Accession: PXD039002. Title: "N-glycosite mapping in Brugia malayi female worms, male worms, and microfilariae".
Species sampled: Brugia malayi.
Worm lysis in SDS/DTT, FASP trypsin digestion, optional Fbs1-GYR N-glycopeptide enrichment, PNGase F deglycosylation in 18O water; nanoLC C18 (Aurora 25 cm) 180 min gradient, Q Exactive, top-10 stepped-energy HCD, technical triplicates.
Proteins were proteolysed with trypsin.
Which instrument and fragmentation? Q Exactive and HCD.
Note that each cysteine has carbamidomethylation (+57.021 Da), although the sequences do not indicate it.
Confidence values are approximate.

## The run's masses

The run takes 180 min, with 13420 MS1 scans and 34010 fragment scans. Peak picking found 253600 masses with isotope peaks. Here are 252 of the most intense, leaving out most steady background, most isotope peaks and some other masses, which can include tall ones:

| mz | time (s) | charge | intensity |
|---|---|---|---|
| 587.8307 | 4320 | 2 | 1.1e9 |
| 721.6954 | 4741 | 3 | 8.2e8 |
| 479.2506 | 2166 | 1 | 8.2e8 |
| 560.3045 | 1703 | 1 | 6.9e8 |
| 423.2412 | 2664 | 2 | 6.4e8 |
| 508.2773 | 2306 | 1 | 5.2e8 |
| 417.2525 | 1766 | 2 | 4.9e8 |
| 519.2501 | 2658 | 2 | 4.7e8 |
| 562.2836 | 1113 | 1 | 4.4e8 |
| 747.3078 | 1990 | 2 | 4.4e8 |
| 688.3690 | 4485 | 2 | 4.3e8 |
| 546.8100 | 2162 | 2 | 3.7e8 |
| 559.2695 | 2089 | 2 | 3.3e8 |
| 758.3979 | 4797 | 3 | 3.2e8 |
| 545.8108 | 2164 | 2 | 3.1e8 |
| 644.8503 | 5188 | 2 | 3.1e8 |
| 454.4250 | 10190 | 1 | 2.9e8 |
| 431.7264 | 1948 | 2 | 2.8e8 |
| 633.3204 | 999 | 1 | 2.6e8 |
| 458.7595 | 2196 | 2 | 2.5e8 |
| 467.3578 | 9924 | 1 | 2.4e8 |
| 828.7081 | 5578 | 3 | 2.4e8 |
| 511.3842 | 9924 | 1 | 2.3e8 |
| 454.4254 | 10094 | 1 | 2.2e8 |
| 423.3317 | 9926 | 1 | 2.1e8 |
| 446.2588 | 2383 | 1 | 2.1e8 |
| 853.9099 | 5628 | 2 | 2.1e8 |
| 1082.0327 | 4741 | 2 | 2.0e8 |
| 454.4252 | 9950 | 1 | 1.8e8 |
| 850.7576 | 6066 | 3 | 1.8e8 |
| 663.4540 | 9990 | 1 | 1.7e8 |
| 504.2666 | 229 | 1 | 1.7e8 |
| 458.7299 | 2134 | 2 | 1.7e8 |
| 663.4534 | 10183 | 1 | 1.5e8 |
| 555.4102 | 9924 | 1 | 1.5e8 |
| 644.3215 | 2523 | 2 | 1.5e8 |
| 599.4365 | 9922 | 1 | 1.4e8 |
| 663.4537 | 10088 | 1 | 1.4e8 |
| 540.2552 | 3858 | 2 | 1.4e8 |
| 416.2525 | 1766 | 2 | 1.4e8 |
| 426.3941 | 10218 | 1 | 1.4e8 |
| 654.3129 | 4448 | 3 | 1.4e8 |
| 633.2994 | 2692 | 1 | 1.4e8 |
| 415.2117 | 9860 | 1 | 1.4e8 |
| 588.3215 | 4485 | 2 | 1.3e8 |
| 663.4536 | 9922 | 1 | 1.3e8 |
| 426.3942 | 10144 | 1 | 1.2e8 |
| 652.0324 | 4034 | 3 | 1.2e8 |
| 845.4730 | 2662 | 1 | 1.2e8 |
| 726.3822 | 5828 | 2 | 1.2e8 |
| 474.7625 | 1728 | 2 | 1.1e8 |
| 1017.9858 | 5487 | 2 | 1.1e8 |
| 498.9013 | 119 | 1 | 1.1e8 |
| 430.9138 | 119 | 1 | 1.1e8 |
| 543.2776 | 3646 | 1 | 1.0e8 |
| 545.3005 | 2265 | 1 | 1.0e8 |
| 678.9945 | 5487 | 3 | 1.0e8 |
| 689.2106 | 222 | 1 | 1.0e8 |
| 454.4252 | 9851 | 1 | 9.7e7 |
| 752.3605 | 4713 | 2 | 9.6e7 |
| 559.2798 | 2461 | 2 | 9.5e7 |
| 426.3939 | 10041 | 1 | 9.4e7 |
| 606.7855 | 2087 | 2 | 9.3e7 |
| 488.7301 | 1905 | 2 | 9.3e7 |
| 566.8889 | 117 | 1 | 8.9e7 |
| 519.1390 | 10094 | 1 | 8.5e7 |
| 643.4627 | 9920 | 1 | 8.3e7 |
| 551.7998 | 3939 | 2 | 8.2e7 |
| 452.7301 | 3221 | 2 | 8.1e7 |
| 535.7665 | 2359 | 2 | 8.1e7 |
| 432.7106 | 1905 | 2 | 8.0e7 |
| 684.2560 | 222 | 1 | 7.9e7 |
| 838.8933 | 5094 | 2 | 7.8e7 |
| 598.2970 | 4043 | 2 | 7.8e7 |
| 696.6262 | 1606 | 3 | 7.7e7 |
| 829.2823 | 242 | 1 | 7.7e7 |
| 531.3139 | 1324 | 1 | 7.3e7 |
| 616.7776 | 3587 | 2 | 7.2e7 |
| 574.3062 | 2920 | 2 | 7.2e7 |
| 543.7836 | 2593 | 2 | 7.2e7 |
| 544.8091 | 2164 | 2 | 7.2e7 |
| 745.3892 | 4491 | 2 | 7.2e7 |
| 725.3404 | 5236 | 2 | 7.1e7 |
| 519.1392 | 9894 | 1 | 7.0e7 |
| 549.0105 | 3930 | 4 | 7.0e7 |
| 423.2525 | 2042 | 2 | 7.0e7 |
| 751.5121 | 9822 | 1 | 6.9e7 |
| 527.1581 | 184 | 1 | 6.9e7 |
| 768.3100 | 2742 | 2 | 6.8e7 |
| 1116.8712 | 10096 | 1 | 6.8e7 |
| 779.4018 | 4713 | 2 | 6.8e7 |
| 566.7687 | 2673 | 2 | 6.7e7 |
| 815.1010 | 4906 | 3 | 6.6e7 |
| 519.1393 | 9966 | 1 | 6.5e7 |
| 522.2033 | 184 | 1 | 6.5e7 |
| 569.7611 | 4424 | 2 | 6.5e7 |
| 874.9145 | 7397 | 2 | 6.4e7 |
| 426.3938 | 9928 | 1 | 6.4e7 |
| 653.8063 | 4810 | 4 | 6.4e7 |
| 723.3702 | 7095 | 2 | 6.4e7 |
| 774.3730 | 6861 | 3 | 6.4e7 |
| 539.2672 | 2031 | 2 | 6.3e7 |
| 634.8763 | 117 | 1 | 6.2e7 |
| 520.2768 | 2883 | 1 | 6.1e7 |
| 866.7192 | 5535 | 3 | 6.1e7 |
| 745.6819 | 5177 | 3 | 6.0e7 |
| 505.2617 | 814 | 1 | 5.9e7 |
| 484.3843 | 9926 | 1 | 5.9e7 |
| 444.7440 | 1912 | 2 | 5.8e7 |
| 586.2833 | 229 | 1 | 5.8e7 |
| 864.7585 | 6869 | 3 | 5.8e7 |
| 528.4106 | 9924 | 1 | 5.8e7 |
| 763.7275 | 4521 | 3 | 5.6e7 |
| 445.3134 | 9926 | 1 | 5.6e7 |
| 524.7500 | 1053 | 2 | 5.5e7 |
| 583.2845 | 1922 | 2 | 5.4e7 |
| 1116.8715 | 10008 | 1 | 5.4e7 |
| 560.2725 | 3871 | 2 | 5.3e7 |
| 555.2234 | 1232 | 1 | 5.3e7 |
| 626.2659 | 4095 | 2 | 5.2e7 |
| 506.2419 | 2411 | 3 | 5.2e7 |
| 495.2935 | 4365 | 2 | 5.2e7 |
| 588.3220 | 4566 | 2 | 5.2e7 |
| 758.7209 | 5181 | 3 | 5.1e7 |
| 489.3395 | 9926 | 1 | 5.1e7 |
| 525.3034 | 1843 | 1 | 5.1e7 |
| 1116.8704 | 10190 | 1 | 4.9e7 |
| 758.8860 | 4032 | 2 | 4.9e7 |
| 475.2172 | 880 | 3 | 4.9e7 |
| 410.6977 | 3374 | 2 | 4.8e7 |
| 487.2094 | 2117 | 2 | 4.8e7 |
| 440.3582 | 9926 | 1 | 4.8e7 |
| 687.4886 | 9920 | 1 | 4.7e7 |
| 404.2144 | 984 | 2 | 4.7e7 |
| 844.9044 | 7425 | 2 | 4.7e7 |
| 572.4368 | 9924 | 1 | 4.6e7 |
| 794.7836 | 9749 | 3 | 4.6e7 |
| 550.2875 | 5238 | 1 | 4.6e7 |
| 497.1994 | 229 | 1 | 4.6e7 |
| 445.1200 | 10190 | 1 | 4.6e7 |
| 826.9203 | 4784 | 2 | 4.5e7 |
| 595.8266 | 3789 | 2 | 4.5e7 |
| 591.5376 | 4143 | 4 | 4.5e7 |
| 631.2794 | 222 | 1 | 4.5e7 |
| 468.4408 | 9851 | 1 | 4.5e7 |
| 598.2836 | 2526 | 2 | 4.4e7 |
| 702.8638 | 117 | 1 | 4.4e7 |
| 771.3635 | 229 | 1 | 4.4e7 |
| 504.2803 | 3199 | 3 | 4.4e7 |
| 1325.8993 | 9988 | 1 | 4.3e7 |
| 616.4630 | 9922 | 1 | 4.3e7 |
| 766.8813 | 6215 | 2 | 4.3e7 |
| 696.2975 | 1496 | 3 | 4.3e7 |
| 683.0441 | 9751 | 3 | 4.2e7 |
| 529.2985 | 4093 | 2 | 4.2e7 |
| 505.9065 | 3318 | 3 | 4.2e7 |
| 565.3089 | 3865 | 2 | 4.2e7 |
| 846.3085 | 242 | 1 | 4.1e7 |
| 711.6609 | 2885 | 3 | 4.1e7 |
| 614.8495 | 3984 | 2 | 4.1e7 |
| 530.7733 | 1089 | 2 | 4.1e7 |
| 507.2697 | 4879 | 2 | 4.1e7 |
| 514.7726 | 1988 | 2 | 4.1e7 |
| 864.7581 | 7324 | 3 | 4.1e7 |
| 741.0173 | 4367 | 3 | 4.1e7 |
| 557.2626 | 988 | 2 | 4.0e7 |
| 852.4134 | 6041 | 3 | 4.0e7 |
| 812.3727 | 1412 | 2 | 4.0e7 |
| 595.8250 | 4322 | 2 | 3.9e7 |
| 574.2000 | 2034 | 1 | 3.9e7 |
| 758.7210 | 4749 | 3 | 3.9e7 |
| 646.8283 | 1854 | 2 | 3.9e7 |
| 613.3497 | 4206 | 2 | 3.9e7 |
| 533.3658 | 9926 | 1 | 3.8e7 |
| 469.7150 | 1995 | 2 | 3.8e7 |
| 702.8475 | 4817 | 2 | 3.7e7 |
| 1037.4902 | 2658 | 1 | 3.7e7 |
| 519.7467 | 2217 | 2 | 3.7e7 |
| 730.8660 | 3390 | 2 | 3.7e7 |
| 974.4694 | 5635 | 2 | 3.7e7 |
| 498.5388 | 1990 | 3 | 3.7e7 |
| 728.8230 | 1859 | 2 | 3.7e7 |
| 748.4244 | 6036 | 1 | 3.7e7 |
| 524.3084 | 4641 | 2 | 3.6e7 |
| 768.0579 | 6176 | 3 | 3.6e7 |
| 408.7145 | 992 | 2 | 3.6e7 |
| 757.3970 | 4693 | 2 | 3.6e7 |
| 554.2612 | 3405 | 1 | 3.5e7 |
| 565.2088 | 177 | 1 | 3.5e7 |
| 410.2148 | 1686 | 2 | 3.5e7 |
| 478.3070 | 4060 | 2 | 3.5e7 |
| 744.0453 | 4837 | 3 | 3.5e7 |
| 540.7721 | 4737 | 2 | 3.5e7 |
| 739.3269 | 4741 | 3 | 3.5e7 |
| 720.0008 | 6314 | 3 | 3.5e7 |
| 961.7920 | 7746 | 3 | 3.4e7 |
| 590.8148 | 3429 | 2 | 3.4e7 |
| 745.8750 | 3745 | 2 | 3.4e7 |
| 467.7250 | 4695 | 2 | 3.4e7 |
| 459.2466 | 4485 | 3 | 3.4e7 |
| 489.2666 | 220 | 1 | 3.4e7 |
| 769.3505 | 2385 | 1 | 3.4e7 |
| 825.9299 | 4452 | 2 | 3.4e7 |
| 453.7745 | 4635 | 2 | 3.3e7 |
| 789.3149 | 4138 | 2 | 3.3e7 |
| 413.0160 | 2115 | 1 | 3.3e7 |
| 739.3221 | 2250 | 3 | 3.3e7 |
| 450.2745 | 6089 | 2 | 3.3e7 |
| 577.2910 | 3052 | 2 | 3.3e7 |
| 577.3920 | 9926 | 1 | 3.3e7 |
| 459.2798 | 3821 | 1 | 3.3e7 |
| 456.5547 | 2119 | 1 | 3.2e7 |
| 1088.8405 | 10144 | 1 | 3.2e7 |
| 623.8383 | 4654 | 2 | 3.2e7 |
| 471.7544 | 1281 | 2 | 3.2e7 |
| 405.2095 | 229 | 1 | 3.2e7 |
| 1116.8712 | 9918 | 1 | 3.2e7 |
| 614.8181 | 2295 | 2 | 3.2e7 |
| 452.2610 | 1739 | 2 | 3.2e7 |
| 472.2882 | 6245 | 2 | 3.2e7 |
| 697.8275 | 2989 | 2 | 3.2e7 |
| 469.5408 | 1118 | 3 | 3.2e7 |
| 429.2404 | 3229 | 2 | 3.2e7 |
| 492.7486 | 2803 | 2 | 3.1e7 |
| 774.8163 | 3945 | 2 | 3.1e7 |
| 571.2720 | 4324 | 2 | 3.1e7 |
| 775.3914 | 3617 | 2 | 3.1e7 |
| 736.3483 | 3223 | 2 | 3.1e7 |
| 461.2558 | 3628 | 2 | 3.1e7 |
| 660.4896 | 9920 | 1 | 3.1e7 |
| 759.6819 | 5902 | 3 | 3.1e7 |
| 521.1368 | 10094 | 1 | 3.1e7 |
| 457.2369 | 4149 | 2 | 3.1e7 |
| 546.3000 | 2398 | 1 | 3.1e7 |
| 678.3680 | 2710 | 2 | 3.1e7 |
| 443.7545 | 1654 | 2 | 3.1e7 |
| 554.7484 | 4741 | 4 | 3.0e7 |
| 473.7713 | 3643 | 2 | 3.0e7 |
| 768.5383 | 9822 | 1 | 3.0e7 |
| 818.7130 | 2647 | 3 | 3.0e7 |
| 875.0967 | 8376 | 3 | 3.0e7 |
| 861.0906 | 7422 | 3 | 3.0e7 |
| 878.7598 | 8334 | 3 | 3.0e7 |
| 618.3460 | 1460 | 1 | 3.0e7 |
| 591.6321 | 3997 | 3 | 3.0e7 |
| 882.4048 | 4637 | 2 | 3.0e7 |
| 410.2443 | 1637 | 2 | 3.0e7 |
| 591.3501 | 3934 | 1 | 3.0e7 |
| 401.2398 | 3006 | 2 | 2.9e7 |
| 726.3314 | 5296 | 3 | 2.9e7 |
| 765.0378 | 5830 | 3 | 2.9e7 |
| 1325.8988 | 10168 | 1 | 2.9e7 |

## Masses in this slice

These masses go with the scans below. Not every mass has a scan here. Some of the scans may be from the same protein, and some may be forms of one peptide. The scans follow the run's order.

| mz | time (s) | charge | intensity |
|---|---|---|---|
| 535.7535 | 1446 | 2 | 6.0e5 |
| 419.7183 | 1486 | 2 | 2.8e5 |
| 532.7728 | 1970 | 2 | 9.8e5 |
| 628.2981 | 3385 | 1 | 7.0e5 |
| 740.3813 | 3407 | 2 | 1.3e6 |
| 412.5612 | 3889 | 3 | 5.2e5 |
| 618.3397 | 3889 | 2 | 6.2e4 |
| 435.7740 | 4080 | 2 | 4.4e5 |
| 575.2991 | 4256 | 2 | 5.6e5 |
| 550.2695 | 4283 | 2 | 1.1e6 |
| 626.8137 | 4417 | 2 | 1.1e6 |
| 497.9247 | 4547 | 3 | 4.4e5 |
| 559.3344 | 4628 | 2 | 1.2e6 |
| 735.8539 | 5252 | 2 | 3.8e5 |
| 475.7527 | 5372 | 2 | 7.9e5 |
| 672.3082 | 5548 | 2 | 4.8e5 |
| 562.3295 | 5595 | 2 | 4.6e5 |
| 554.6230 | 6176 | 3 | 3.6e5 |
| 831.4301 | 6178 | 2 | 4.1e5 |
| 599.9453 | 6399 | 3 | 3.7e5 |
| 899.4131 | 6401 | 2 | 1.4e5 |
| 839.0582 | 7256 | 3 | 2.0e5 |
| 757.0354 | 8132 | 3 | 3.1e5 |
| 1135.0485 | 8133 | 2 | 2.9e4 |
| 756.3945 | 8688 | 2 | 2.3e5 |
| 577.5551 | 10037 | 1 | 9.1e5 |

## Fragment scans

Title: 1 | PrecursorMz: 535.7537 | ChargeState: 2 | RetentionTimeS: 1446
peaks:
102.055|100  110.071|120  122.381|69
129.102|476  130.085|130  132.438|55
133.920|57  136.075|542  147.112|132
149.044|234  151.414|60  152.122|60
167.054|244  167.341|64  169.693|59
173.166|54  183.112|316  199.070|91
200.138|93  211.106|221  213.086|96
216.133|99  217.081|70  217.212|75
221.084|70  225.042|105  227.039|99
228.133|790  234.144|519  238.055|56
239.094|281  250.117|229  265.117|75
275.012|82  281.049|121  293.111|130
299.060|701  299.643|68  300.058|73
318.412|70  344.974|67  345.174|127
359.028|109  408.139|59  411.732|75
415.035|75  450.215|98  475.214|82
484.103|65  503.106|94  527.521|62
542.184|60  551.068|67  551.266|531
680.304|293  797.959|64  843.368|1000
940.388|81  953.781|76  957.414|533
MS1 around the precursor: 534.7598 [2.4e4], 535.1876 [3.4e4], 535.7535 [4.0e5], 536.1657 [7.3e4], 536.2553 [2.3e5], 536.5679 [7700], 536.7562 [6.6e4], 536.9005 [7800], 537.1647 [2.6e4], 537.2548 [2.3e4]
Ion assignments:
y(1) +K 147.112
y(2) +S 234.144
y(4) +SE 450.215
y(5) +T 551.266
y(6) +E 680.304
y(7) +Y 843.368
y(8) +N 957.414
b(2) +IN 228.133
y(1)-H2O 129.102
y(1)-NH3 130.085
y(2)-H2O 216.133
y(3)-H2O 345.174
y(8)-NH3 940.388
b(2)-NH3 211.106
a(2) 200.138
SE-H2O internal 199.070
SE internal 217.081
YE-CO internal 265.117
YE internal 293.111
immonium E 102.055
immonium Y 136.075
Sequence: INYETSESK - very strong
From: U1 small nuclear ribonucleoprotein 70 kDa (Bma-rnp-7, A0A1P6C3C1)

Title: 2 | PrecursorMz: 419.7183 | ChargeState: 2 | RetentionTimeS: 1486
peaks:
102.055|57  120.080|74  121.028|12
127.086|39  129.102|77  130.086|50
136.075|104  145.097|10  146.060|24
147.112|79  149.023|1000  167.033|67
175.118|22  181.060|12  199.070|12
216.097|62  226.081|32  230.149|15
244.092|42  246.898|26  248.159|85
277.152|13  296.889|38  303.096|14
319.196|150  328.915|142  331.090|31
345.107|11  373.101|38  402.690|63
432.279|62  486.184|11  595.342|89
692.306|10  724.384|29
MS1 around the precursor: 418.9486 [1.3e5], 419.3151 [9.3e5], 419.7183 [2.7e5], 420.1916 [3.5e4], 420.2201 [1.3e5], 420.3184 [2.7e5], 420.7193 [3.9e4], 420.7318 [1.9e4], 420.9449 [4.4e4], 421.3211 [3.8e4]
Ion assignments:
y(1) +K 147.112
y(2) +T 248.159
y(3) +A 319.196
y(4) +I 432.279
y(5) +Y 595.342
y(6) +E 724.384
b(2) +NE 244.092
y(1)-H2O 129.102
y(1)-NH3 130.086
y(2)-H2O 230.149
b(2)-H2O 226.081
a(2) 216.097
immonium E 102.055
immonium Y 136.075
Sequence: NEYIATK - very strong
From: Bm13793 (Bm13793, A0A0H5S100)

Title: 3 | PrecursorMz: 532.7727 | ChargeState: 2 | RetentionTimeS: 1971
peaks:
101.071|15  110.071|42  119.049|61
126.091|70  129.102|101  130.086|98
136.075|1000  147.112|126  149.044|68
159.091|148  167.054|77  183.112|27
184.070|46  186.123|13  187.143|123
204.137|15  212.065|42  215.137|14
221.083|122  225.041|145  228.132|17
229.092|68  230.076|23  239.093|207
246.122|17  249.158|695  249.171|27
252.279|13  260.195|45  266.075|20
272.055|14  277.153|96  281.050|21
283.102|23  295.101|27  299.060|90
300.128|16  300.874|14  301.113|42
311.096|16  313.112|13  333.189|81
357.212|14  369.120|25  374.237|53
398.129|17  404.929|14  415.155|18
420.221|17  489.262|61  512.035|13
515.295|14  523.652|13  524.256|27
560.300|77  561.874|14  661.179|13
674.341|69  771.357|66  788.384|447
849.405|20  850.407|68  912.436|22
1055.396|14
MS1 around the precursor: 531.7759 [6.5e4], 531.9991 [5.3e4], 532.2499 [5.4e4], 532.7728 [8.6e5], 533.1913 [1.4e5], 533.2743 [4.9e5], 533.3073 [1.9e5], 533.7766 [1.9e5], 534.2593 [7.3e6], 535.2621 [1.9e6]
Ion assignments:
y(1) +K 147.112
y(2) +L 260.195
y(3) +N 374.237
y(4) +D 489.262
y(5) +A 560.300
y(6) +N 674.341
y(7) +N 788.384
b(2) +YI 277.153
y(1)-H2O 129.102
y(1)-NH3 130.086
y(3)-NH3 357.212
y(7)-NH3 771.357
a(2) 249.158
parent-NH3^2 524.256
IN internal 228.132
NN internal 229.092
DN internal 230.076
NNA internal 300.128
NAD internal 301.113
NNAD internal 415.155
immonium Y 136.075
Sequence: YINNADNLK - very strong
From: Bm13872 (Bm13872, A0A0K0IZC6)

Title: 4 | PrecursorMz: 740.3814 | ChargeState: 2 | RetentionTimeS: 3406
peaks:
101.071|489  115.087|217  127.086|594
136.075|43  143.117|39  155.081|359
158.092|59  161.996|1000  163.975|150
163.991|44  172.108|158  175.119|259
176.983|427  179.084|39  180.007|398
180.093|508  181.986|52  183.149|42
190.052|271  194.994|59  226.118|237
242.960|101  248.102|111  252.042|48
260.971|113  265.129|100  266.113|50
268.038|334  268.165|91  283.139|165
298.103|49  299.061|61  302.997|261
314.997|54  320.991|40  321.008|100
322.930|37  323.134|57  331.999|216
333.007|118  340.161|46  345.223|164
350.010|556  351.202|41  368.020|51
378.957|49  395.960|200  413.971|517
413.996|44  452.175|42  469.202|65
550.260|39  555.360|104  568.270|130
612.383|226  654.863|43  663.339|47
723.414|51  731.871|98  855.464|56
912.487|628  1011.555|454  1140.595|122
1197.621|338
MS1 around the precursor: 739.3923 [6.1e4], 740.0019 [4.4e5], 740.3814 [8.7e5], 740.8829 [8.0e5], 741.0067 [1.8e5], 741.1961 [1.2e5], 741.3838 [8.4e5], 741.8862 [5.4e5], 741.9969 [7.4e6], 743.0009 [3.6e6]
Ion assignments:
y(1) +R 175.119
y(3) +GL 345.223
y(5) +PL 555.360
y(6) +G 612.383
y(8) +DQ 855.464
y(9) +G 912.487
y(10) +V 1011.555
y(11) +E 1140.595
y(12) +G 1197.621
y(13)^2 +Q 663.339
b(2) +GP 155.081
b(3) +Q 283.139
b(4) +G 340.161
b(5) +E 469.202
b(6) +V 568.270
y(1)-NH3 158.092
y(7)-NH3 723.414
b(3)-H2O 265.129
b(3)-NH3 266.113
b(4)-NH3 323.134
b(5)-NH3 452.175
b(6)-H2O 550.260
a(2) 127.086
parent-NH3^2 731.871
GPL internal 268.165
immonium Q 101.071
Sequence: GPQGEVGDQGPLGLR - very strong
From: Bm10491 (Bm10491, A0A0J9YC92)

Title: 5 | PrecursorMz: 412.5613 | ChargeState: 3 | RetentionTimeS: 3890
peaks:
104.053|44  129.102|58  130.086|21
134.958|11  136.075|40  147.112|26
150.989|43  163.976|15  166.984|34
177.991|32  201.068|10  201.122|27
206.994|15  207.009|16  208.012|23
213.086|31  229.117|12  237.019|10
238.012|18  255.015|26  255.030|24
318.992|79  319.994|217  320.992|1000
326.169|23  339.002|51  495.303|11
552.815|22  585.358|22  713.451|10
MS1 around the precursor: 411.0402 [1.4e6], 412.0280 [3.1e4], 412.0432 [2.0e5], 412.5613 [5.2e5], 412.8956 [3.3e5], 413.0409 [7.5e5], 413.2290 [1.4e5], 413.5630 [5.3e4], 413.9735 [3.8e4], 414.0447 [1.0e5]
Ion assignments:
y(1) +K 147.112
y(5) 585.358
y(6) +K 713.451
y(8)^2 +LY 495.303
y(9)^2 +D 552.815
y(1)-H2O 129.102
y(1)-NH3 130.086
immonium M 104.053
immonium Y 136.075
Sequence: MDLYKPDLIK - strong
From: Bm13793 (Bm13793, A0A0H5S100)

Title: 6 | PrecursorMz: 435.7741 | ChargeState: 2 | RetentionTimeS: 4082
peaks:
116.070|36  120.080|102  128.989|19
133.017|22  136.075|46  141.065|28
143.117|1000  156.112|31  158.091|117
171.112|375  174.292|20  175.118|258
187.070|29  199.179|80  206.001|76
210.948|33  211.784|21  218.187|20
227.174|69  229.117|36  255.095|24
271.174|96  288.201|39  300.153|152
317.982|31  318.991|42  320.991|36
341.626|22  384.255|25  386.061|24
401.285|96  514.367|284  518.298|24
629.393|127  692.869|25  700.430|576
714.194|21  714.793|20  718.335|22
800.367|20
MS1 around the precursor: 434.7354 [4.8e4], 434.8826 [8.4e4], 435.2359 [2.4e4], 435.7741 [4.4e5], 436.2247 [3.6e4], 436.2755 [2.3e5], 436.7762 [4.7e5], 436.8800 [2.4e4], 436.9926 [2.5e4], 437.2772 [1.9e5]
Ion assignments:
y(1) +R 175.118
y(2) +L 288.201
y(3) +L 401.285
y(4) +I 514.367
y(5) +D 629.393
y(6) +A 700.430
b(2) +AV 171.112
y(1)-NH3 158.091
y(2)-NH3 271.174
y(3)-NH3 384.255
a(2) 143.117
AD internal 187.070
IL-CO internal 199.179
IL internal 227.174
DI internal 229.117
ADI internal 300.153
Sequence: AVADILLR - very strong
From: Bm13872 (Bm13872, A0A0K0IZC6)

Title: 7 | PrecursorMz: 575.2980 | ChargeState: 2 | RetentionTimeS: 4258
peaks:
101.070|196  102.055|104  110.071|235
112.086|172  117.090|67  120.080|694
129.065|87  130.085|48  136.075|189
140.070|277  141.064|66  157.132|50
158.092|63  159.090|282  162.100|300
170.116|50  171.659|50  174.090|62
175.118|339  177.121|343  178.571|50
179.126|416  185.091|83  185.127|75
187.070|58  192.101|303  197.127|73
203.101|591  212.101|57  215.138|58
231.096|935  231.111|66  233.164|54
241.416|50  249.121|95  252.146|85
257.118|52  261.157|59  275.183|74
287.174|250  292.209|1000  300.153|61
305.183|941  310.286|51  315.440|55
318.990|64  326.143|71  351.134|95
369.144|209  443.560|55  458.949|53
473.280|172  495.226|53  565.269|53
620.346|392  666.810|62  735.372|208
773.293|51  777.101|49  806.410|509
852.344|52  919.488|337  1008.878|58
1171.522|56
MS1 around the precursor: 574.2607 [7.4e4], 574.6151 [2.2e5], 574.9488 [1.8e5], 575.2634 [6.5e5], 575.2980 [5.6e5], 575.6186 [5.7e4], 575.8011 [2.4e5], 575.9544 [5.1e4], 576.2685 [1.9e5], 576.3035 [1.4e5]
Ion assignments:
y(1) +R 175.118
y(4) +IAN 473.280
y(5) +F 620.346
y(6) +D 735.372
y(7) +A 806.410
y(8) +I 919.488
b(2) +TE 231.096
y(1)-NH3 158.092
a(2) 203.101
IAD internal 300.153
immonium E 102.055
immonium R-NH3 112.086
immonium F 120.080
Sequence: TEIADFIANR - very strong
From: IST1 homolog (bma-istr-1, A0A0H5S8Y3)

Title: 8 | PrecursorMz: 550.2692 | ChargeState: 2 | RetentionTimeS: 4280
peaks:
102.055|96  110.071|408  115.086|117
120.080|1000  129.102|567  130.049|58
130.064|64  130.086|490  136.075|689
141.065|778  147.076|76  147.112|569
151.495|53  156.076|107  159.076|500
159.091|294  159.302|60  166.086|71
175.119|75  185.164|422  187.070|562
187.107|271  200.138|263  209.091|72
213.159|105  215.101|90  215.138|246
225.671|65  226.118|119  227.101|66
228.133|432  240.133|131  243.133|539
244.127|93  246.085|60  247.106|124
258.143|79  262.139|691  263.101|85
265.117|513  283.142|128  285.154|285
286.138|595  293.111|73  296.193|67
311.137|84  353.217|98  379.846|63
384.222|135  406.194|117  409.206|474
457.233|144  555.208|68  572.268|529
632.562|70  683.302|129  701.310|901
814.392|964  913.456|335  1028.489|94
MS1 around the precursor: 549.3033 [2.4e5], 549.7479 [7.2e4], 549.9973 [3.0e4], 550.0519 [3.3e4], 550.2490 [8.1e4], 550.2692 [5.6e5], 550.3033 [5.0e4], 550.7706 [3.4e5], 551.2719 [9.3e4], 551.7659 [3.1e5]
Ion assignments:
y(1) +K 147.112
y(2) +D 262.139
y(3) +F 409.206
y(4) +Y 572.268
y(5) +E 701.310
y(6) +I 814.392
y(7) +V 913.456
y(7)^2 457.233
y(8) +D 1028.489
b(2) +AD 187.070
b(3) +V 286.138
y(1)-H2O 129.102
y(1)-NH3 130.086
y(2)-H2O 244.127
y(5)-H2O 683.302
a(2) 159.076
a(3) 258.143
VI-CO internal 185.164
DV-CO internal 187.107
VI internal 213.159
DV internal 215.101
IE-CO internal 215.138
IE internal 243.133
FD internal 263.101
EY-CO internal 265.117
YF-CO internal 283.142
EY internal 293.111
YF internal 311.137
IEY internal 406.194
EYFD internal 555.208
immonium E 102.055
immonium F 120.080
immonium Y 136.075
Sequence: ADVIEYFDK - very strong
From: Bm13793 (Bm13793, A0A0H5S100)

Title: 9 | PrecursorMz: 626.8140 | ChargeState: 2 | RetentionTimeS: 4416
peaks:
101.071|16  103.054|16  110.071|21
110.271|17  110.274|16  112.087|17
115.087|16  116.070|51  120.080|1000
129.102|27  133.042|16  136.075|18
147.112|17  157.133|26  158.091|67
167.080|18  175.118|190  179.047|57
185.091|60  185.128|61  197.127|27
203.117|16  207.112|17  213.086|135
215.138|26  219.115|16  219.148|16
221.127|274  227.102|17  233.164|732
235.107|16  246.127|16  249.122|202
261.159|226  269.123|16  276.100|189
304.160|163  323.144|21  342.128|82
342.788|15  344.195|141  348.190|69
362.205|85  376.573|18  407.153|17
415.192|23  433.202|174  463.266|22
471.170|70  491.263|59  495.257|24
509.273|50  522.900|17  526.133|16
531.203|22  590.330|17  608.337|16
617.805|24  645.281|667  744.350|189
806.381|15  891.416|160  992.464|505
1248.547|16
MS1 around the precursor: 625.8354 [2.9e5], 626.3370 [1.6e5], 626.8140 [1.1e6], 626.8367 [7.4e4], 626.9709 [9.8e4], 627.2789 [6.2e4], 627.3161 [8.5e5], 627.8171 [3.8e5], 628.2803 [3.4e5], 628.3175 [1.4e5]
Ion assignments:
y(1) +R 175.118
y(2) +E 304.160
y(3) +E 433.202
y(5) +PD 645.281
y(5)^2 323.144
y(6) +V 744.350
y(7) +F 891.416
y(8) +T 992.464
b(2) +FI 261.159
b(3) +T 362.205
b(4) +F 509.273
b(5) +V 608.337
y(1)-NH3 158.091
y(3)-H2O 415.192
y(4)-NH3 531.203
b(3)-H2O 344.195
b(4)-H2O 491.263
b(5)-H2O 590.330
a(2) 233.164
parent-H2O^2 617.805
PD-CO internal 185.091
VP internal 197.127
PD internal 213.086
IT internal 215.138
TF-CO internal 221.127
TF internal 249.122
PDE internal 342.128
TFV internal 348.190
PDEE internal 471.170
immonium R-NH3 112.087
immonium F 120.080
Sequence: FITFVPDEER - very strong
From: Bm13793 (Bm13793, A0A0H5S100)

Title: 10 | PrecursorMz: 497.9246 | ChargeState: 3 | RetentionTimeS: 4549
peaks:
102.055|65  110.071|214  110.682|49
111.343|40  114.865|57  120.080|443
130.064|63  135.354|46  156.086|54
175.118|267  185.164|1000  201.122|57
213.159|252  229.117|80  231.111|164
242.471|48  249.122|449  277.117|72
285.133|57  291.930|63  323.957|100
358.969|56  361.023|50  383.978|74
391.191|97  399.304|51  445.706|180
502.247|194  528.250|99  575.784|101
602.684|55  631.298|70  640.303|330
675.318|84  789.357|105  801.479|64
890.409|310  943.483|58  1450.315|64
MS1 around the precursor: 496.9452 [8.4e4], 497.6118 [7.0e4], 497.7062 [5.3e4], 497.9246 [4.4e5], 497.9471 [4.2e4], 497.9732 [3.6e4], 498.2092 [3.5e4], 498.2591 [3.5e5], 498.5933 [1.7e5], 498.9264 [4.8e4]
Ion assignments:
y(1) +R 175.118
y(3) +TD 391.191
y(4) +H 528.250
y(5) +F 675.318
y(6) +N 789.357
y(7) +T 890.409
y(7)^2 445.706
y(8)^2 +L 502.247
y(9)^2 +F 575.784
y(10)^2 +E 640.303
b(2) +LV 213.159
y(10)-H2O^2 631.298
a(2) 185.164
VE-CO internal 201.122
VE internal 229.117
EF-CO internal 249.122
EF internal 277.117
FH internal 285.133
immonium E 102.055
immonium H 110.071
immonium F 120.080
Sequence: LVEFLTNFHTDR - very strong
From: Bm13872 (Bm13872, A0A0K0IZC6)

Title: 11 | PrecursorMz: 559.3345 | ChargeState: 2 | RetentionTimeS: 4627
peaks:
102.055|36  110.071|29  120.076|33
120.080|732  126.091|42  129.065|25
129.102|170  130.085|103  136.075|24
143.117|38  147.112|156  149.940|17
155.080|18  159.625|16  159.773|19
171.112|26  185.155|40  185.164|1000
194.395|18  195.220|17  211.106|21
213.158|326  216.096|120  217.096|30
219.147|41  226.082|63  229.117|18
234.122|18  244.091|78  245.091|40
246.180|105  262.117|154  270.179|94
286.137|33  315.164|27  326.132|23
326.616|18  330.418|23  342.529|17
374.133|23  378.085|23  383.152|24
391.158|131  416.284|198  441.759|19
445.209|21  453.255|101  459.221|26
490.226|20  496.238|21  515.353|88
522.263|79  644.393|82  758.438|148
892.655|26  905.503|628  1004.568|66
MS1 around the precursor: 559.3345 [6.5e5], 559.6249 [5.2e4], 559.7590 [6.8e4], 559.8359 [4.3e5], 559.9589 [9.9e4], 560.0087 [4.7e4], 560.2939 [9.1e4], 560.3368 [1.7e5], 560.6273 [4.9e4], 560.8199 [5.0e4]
Ion assignments:
y(1) +K 147.112
y(2) +V 246.180
y(4) +GL 416.284
y(5) +V 515.353
y(6) +E 644.393
y(7) +N 758.438
y(8) +F 905.503
y(8)^2 453.255
y(9) +V 1004.568
b(2) +LV 213.158
y(1)-H2O 129.102
y(1)-NH3 130.085
a(2) 185.164
GL-CO internal 143.117
GL internal 171.112
EV-H2O internal 211.106
NE-CO internal 216.096
NE-H2O internal 226.082
EV internal 229.117
FN-CO internal 234.122
NE internal 244.091
FN internal 262.117
VGL internal 270.179
EVG internal 286.137
FNE internal 391.158
VFNE internal 490.226
immonium E 102.055
immonium F 120.080
Sequence: LVFNEVGLVK - very strong
From: Bm13793 (Bm13793, A0A0H5S100)

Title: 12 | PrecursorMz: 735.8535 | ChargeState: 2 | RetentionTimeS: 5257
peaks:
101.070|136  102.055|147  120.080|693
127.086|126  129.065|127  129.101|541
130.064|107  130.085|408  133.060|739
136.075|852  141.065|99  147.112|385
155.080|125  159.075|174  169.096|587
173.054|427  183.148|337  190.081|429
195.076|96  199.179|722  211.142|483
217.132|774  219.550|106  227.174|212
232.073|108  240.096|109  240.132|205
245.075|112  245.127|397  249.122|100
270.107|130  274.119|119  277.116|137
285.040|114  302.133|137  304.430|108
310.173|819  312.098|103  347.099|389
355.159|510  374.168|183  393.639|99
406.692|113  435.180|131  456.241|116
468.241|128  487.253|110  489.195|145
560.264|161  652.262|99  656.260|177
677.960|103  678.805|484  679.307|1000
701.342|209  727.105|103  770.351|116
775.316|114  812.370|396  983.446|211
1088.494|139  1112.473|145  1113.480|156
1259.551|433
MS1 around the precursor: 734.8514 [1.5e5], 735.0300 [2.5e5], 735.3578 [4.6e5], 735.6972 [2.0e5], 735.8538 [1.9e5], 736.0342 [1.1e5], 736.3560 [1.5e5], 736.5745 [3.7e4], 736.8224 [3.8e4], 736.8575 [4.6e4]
Ion assignments:
y(1) +K 147.112
y(2) +Y 310.173
y(5) +CAD 656.260
y(8) +DVI 983.446
y(9) +E 1112.473
y(10) +F 1259.551
y(11)^2 +P 678.805
b(2) +IP 211.142
b(4) +FE 487.253
b(6) +DV 701.342
y(1)-H2O 129.101
y(1)-NH3 130.085
a(2) 183.148
CAD internal 347.099
PFE internal 374.168
PFED internal 489.195
immonium E 102.055
immonium F 120.080
immonium Y 136.075
y(11)^2+i 679.307
y(9)+i 1113.480
Sequence: IPFEDVICADYK with an M+1 precursor - very strong
From: Bm13793 (Bm13793, A0A0H5S100)

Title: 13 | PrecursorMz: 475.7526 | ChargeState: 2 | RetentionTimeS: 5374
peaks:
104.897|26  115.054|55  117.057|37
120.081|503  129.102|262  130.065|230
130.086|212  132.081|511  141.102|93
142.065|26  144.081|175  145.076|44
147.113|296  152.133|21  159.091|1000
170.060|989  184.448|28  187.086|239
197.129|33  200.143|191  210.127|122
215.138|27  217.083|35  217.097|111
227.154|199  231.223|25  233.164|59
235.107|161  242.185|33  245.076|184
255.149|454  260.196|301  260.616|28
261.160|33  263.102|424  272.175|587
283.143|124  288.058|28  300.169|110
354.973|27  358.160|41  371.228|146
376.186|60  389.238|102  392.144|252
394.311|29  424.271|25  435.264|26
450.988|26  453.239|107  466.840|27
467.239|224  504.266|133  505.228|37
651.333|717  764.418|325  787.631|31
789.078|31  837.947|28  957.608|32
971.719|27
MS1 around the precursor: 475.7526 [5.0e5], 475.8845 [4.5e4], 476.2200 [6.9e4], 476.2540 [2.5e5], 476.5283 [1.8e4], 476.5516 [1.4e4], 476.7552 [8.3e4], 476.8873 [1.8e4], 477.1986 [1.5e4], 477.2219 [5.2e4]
Ion assignments:
y(1) +K 147.113
y(2) +L 260.196
y(3) +E 389.238
y(4) +D 504.266
y(5) +F 651.333
y(6) +I 764.418
b(2) +WI 300.169
y(1)-H2O 129.102
y(1)-NH3 130.086
y(2)-H2O 242.185
y(3)-H2O 371.228
a(2) 272.175
parent-NH3^2 467.239
DE-CO internal 217.083
IF-CO internal 233.164
FD-CO internal 235.107
DE internal 245.076
IF internal 261.160
FD internal 263.102
DEL internal 358.160
IFD internal 376.186
FDE internal 392.144
IFDE internal 505.228
immonium F 120.081
immonium W 159.091
Sequence: WIFDELK - very strong
From: Bm13793 (Bm13793, A0A0H5S100)

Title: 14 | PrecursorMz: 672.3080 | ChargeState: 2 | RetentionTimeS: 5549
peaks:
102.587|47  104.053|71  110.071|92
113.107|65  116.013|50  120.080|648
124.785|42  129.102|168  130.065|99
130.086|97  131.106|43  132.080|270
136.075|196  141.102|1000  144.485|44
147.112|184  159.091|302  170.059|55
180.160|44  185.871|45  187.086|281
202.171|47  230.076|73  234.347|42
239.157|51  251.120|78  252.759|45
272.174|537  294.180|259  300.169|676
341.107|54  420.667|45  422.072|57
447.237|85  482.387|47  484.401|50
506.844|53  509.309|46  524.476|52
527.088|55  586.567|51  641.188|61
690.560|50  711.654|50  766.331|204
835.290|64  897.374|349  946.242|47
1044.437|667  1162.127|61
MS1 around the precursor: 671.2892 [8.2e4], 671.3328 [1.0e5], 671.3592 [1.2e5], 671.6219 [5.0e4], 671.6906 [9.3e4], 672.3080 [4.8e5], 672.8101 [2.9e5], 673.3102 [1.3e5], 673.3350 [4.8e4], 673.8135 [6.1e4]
Ion assignments:
y(1) +K 147.112
y(2) +F 294.180
y(6) 766.331
y(7) +M 897.374
y(8) +F 1044.437
b(2) +LW 300.169
b(3) +F 447.237
y(1)-H2O 129.102
y(1)-NH3 130.086
a(2) 272.174
DN internal 230.076
immonium M 104.053
immonium F 120.080
immonium W 159.091
Sequence: LWFMQDNDFK - very strong
From: Bm13793 (Bm13793, A0A0H5S100)

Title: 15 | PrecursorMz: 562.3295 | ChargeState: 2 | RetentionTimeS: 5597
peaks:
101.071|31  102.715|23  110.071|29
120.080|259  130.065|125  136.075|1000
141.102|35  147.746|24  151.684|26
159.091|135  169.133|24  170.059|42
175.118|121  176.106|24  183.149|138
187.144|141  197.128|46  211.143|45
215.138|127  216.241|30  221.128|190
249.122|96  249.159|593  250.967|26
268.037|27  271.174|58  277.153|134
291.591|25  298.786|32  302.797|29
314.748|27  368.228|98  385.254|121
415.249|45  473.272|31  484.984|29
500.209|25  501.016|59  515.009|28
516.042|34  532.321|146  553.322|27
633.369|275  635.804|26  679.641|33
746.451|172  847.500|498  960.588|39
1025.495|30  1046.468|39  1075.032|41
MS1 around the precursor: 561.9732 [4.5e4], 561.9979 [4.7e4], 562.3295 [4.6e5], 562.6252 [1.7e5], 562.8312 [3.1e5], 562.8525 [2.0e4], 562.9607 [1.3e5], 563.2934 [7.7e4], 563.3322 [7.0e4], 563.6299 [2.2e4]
Ion assignments:
y(1) +R 175.118
y(3) +PI 385.254
y(4) +F 532.321
y(5) +T 633.369
y(6) +L 746.451
y(7) +T 847.500
y(8) +L 960.588
b(2) +YL 277.153
y(2)-NH3 271.174
y(3)-NH3 368.228
y(7)-H2O^2 415.249
b(4)-H2O 473.272
a(2) 249.159
parent-H2O^2 553.322
PI-CO internal 183.149
LT-CO internal 187.144
LT-H2O internal 197.128
PI internal 211.143
LT internal 215.138
TF-CO internal 221.128
TF internal 249.122
immonium F 120.080
immonium Y 136.075
Sequence: YLTLTFPIR - very strong
From: Bm13793 (Bm13793, A0A0H5S100)

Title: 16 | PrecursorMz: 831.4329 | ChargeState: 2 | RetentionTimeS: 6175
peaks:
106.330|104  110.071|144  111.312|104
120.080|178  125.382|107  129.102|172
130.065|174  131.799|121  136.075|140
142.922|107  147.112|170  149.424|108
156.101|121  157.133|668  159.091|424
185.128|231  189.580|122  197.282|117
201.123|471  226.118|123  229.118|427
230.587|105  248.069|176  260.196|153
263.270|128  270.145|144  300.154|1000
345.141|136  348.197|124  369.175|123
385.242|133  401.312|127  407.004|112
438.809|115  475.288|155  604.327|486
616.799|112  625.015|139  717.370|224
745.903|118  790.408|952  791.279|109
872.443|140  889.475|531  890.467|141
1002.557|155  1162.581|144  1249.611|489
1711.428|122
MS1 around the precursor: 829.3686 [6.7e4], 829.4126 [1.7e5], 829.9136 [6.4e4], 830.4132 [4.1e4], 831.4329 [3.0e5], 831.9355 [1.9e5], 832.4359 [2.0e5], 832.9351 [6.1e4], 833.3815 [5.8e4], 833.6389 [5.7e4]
Ion assignments:
y(1) +K 147.112
y(2) +L 260.196
y(4) +NT 475.288
y(5) +E 604.327
y(6) +W 790.408
y(7) +V 889.475
y(8) +L 1002.557
y(9) +C 1162.581
y(10) +S 1249.611
b(2) +LA 185.128
b(3) +D 300.154
y(1)-H2O 129.102
y(10)-NH3^2 616.799
a(2) 157.133
LS internal 201.123
DL internal 229.118
SC internal 248.069
ENT internal 345.141
immonium W 159.091
Sequence: LADLSCLVWENTLK - very strong
From: Enhancer of rudimentary homolog (Bm5886, A0A1P6C610)

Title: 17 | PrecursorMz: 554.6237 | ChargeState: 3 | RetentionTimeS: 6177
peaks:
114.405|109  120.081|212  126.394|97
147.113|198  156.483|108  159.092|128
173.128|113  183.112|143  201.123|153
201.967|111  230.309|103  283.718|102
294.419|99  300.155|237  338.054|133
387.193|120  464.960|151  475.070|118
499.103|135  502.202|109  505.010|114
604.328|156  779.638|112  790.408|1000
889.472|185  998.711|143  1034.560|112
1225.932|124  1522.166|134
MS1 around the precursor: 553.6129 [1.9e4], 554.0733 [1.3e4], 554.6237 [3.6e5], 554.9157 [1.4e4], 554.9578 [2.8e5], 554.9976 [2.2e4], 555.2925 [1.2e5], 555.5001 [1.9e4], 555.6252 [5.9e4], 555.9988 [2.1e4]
Same neutral mass as scan 16, in a different charge state and at about the same time. Shared peaks include scan 16's b(3), y(1), y(5), y(6) and y(7).
Ion assignments:
y(1) +K 147.113
y(5) 604.328
y(6) +W 790.408
y(7) +V 889.472
b(3) +LAD 300.155
y(6)-NH3^2 387.193
LS-CO internal 173.128
LS-H2O internal 183.112
LS internal 201.123
immonium W 159.092
Sequence: LADLSCLVWENTLK - strong
From: Enhancer of rudimentary homolog (Bm5886, A0A1P6C610)

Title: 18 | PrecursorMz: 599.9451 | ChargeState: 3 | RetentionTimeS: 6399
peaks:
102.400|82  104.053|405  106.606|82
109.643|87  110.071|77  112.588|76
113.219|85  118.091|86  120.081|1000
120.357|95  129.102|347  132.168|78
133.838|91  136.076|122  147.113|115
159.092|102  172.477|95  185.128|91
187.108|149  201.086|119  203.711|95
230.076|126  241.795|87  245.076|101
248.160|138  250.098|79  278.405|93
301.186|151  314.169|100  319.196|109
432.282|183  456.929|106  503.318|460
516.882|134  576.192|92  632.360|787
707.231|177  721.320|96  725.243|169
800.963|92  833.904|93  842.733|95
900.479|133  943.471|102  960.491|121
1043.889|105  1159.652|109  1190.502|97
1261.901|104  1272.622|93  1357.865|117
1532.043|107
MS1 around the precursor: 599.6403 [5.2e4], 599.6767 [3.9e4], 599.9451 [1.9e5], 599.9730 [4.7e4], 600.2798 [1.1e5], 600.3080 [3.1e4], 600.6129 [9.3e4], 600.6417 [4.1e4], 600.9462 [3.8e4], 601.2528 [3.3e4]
Ion assignments:
y(1) +K 147.113
y(2) +T 248.160
y(3) +A 319.196
y(4) +L 432.282
y(5) +A 503.318
y(6) +E 632.360
y(9) +DNV 960.491
b(6) 725.243
y(1)-H2O 129.102
y(3)-H2O 301.186
y(9)-NH3 943.471
b(6)-H2O 707.231
AL internal 185.128
EA internal 201.086
DN internal 230.076
DE internal 245.076
EAL internal 314.169
immonium M 104.053
immonium F 120.081
Sequence: MSDDEFLDNVEALATK - very strong
From: Bm13793 (Bm13793, A0A0H5S100)

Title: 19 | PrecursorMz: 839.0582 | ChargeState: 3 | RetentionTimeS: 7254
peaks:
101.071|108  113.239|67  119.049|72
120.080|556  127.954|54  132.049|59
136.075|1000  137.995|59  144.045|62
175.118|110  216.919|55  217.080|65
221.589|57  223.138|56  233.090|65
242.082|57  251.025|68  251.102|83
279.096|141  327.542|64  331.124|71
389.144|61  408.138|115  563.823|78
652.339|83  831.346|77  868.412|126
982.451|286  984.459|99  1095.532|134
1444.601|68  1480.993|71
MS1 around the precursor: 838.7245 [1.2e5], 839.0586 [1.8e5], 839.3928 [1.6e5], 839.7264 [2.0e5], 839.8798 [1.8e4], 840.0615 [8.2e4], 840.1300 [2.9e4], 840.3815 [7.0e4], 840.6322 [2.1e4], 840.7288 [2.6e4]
Ion assignments:
y(1) +R 175.118
y(5) 652.339
y(7) +SE 868.412
y(8) +N 982.451
y(9) +L 1095.532
b(2) +YD 279.096
b(3) +E 408.138
a(2) 251.102
SE internal 217.080
NSE internal 331.124
immonium Q 101.071
immonium F 120.080
immonium Y 136.075
Sequence: YDEFFQAYQNLLNSENYVTR with an M+1 precursor - strong
From: Bm13872 (Bm13872, A0A0K0IZC6)

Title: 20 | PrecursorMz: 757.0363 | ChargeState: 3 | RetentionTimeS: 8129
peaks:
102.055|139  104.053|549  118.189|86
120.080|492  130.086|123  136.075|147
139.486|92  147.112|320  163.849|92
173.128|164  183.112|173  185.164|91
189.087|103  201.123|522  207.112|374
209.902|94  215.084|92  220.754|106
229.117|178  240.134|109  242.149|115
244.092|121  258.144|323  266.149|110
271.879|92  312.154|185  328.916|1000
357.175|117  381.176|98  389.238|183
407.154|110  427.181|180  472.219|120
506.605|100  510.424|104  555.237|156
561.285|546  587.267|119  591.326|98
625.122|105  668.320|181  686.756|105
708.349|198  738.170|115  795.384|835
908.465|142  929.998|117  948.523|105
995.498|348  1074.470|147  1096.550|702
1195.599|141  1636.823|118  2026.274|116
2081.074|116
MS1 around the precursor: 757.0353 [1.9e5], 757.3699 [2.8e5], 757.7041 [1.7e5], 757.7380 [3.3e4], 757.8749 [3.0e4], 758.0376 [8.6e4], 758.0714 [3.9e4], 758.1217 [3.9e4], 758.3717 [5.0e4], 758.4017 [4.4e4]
Ion assignments:
y(1) +K 147.112
y(3) +IE 389.238
y(5) +GD 561.285
y(6) +F 708.349
y(7) +S 795.384
y(8) +L 908.465
y(9) +S 995.498
y(10) +T 1096.550
b(9) 1074.470
y(1)-NH3 130.086
y(2)-H2O 258.144
b(3)-H2O 312.154
b(4)-H2O 427.181
b(5)-H2O 555.237
b(6)-H2O 668.320
a(1) 102.055
a(2) 189.087
SL-CO internal 173.128
SL-H2O internal 183.112
SL internal 201.123
LD internal 229.117
QL internal 242.149
DQ internal 244.092
LDQ internal 357.175
SFGD internal 407.154
immonium M 104.053
immonium F 120.080
Sequence: ESLDQLEQMVTSLSFGDIEK - strong
From: Bm13793 (Bm13793, A0A0H5S100)

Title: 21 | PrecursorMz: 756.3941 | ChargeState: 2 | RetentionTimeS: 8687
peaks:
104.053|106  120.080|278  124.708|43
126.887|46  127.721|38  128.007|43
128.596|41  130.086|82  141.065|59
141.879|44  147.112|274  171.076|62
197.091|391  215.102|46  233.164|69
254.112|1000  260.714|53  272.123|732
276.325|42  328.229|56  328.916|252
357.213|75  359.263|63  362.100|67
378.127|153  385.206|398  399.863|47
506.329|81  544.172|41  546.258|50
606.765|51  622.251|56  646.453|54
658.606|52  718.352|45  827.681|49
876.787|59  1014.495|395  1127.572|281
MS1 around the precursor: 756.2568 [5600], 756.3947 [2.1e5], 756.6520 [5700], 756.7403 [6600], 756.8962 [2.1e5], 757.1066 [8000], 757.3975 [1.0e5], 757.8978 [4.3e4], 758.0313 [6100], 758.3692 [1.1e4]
Ion assignments:
y(1) +K 147.112
y(3) +LV 359.263
y(4) +F 506.329
y(8) 1014.495
y(9) +L 1127.572
b(2) +[Acetyl]-AT 215.102
b(3) +G 272.123
b(4) +I 385.206
y(1)-NH3 130.086
b(2)-H2O 197.091
b(3)-H2O 254.112
a(4) 357.213
DDM internal 362.100
FDD internal 378.127
immonium M 104.053
immonium F 120.080
Sequence: [Acetyl]-ATGILFDDMFLVK - very strong
From: DNA-directed RNA polymerases I, II, and III subunit RPABC3 (Bma-rpb-8, A0A0K0J039)

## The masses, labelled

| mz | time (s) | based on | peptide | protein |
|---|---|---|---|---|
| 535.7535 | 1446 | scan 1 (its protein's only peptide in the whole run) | INYETSESK | Bma-rnp-7 (rests on one peptide) |
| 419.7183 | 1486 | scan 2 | NEYIATK | Bm13793 (A0A0H5S100) |
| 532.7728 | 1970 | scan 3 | YINNADNLK | Bm13872 (A0A0K0IZC6) |
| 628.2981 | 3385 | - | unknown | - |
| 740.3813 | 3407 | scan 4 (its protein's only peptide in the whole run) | GPQGEVGDQGPLGLR | Bm10491 (A0A0J9YC92) (rests on one peptide) |
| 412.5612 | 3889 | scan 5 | MDLYKPDLIK | Bm13793 (A0A0H5S100) |
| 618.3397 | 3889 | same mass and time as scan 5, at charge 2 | MDLYKPDLIK | Bm13793 (A0A0H5S100) |
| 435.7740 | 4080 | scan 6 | AVADILLR | Bm13872 (A0A0K0IZC6) |
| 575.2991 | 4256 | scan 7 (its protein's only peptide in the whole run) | TEIADFIANR | bma-istr-1 (rests on one peptide) |
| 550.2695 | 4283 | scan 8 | ADVIEYFDK | Bm13793 (A0A0H5S100) |
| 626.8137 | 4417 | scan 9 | FITFVPDEER | Bm13793 (A0A0H5S100) |
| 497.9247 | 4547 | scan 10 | LVEFLTNFHTDR | Bm13872 (A0A0K0IZC6) |
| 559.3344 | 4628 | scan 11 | LVFNEVGLVK | Bm13793 (A0A0H5S100) |
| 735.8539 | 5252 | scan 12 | IPFEDVICADYK with an M+1 precursor | Bm13793 (A0A0H5S100) |
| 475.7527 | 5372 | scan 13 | WIFDELK | Bm13793 (A0A0H5S100) |
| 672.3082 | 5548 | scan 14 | LWFMQDNDFK | Bm13793 (A0A0H5S100) |
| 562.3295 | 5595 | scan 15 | YLTLTFPIR | Bm13793 (A0A0H5S100) |
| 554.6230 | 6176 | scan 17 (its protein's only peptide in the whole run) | LADLSCLVWENTLK | Enhancer of rudimentary homolog (A0A1P6C610) (rests on one peptide) |
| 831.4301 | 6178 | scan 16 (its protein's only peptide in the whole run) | LADLSCLVWENTLK | Enhancer of rudimentary homolog (A0A1P6C610) (rests on one peptide) |
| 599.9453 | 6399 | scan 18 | MSDDEFLDNVEALATK | Bm13793 (A0A0H5S100) |
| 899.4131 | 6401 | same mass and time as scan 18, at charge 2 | MSDDEFLDNVEALATK | Bm13793 (A0A0H5S100) |
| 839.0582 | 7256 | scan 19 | YDEFFQAYQNLLNSENYVTR with an M+1 precursor | Bm13872 (A0A0K0IZC6) |
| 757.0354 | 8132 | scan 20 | ESLDQLEQMVTSLSFGDIEK | Bm13793 (A0A0H5S100) |
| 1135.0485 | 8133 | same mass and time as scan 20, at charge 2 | ESLDQLEQMVTSLSFGDIEK | Bm13793 (A0A0H5S100) |
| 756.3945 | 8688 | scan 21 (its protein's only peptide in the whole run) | [Acetyl]-ATGILFDDMFLVK | Bma-rpb-8 (rests on one peptide) |
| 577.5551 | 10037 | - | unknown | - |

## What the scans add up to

- Scans 2, 5, 8, 9, 11, 12, 13, 14, 15, 18 and 20: 11 peptides of Bm13793 (Bm13793, A0A0H5S100). These scans cover residues 277-296, 328-336, 409-418, 425-431, 460-481, 547-553, 577-586, 667-676, 895-910 and 952-960 of its 1040 residues.
- Scans 3, 6, 10 and 19: 4 peptides of Bm13872 (Bm13872, A0A0K0IZC6). These scans cover residues 208-227, 250-258, 291-298 and 303-314 of its 336 residues.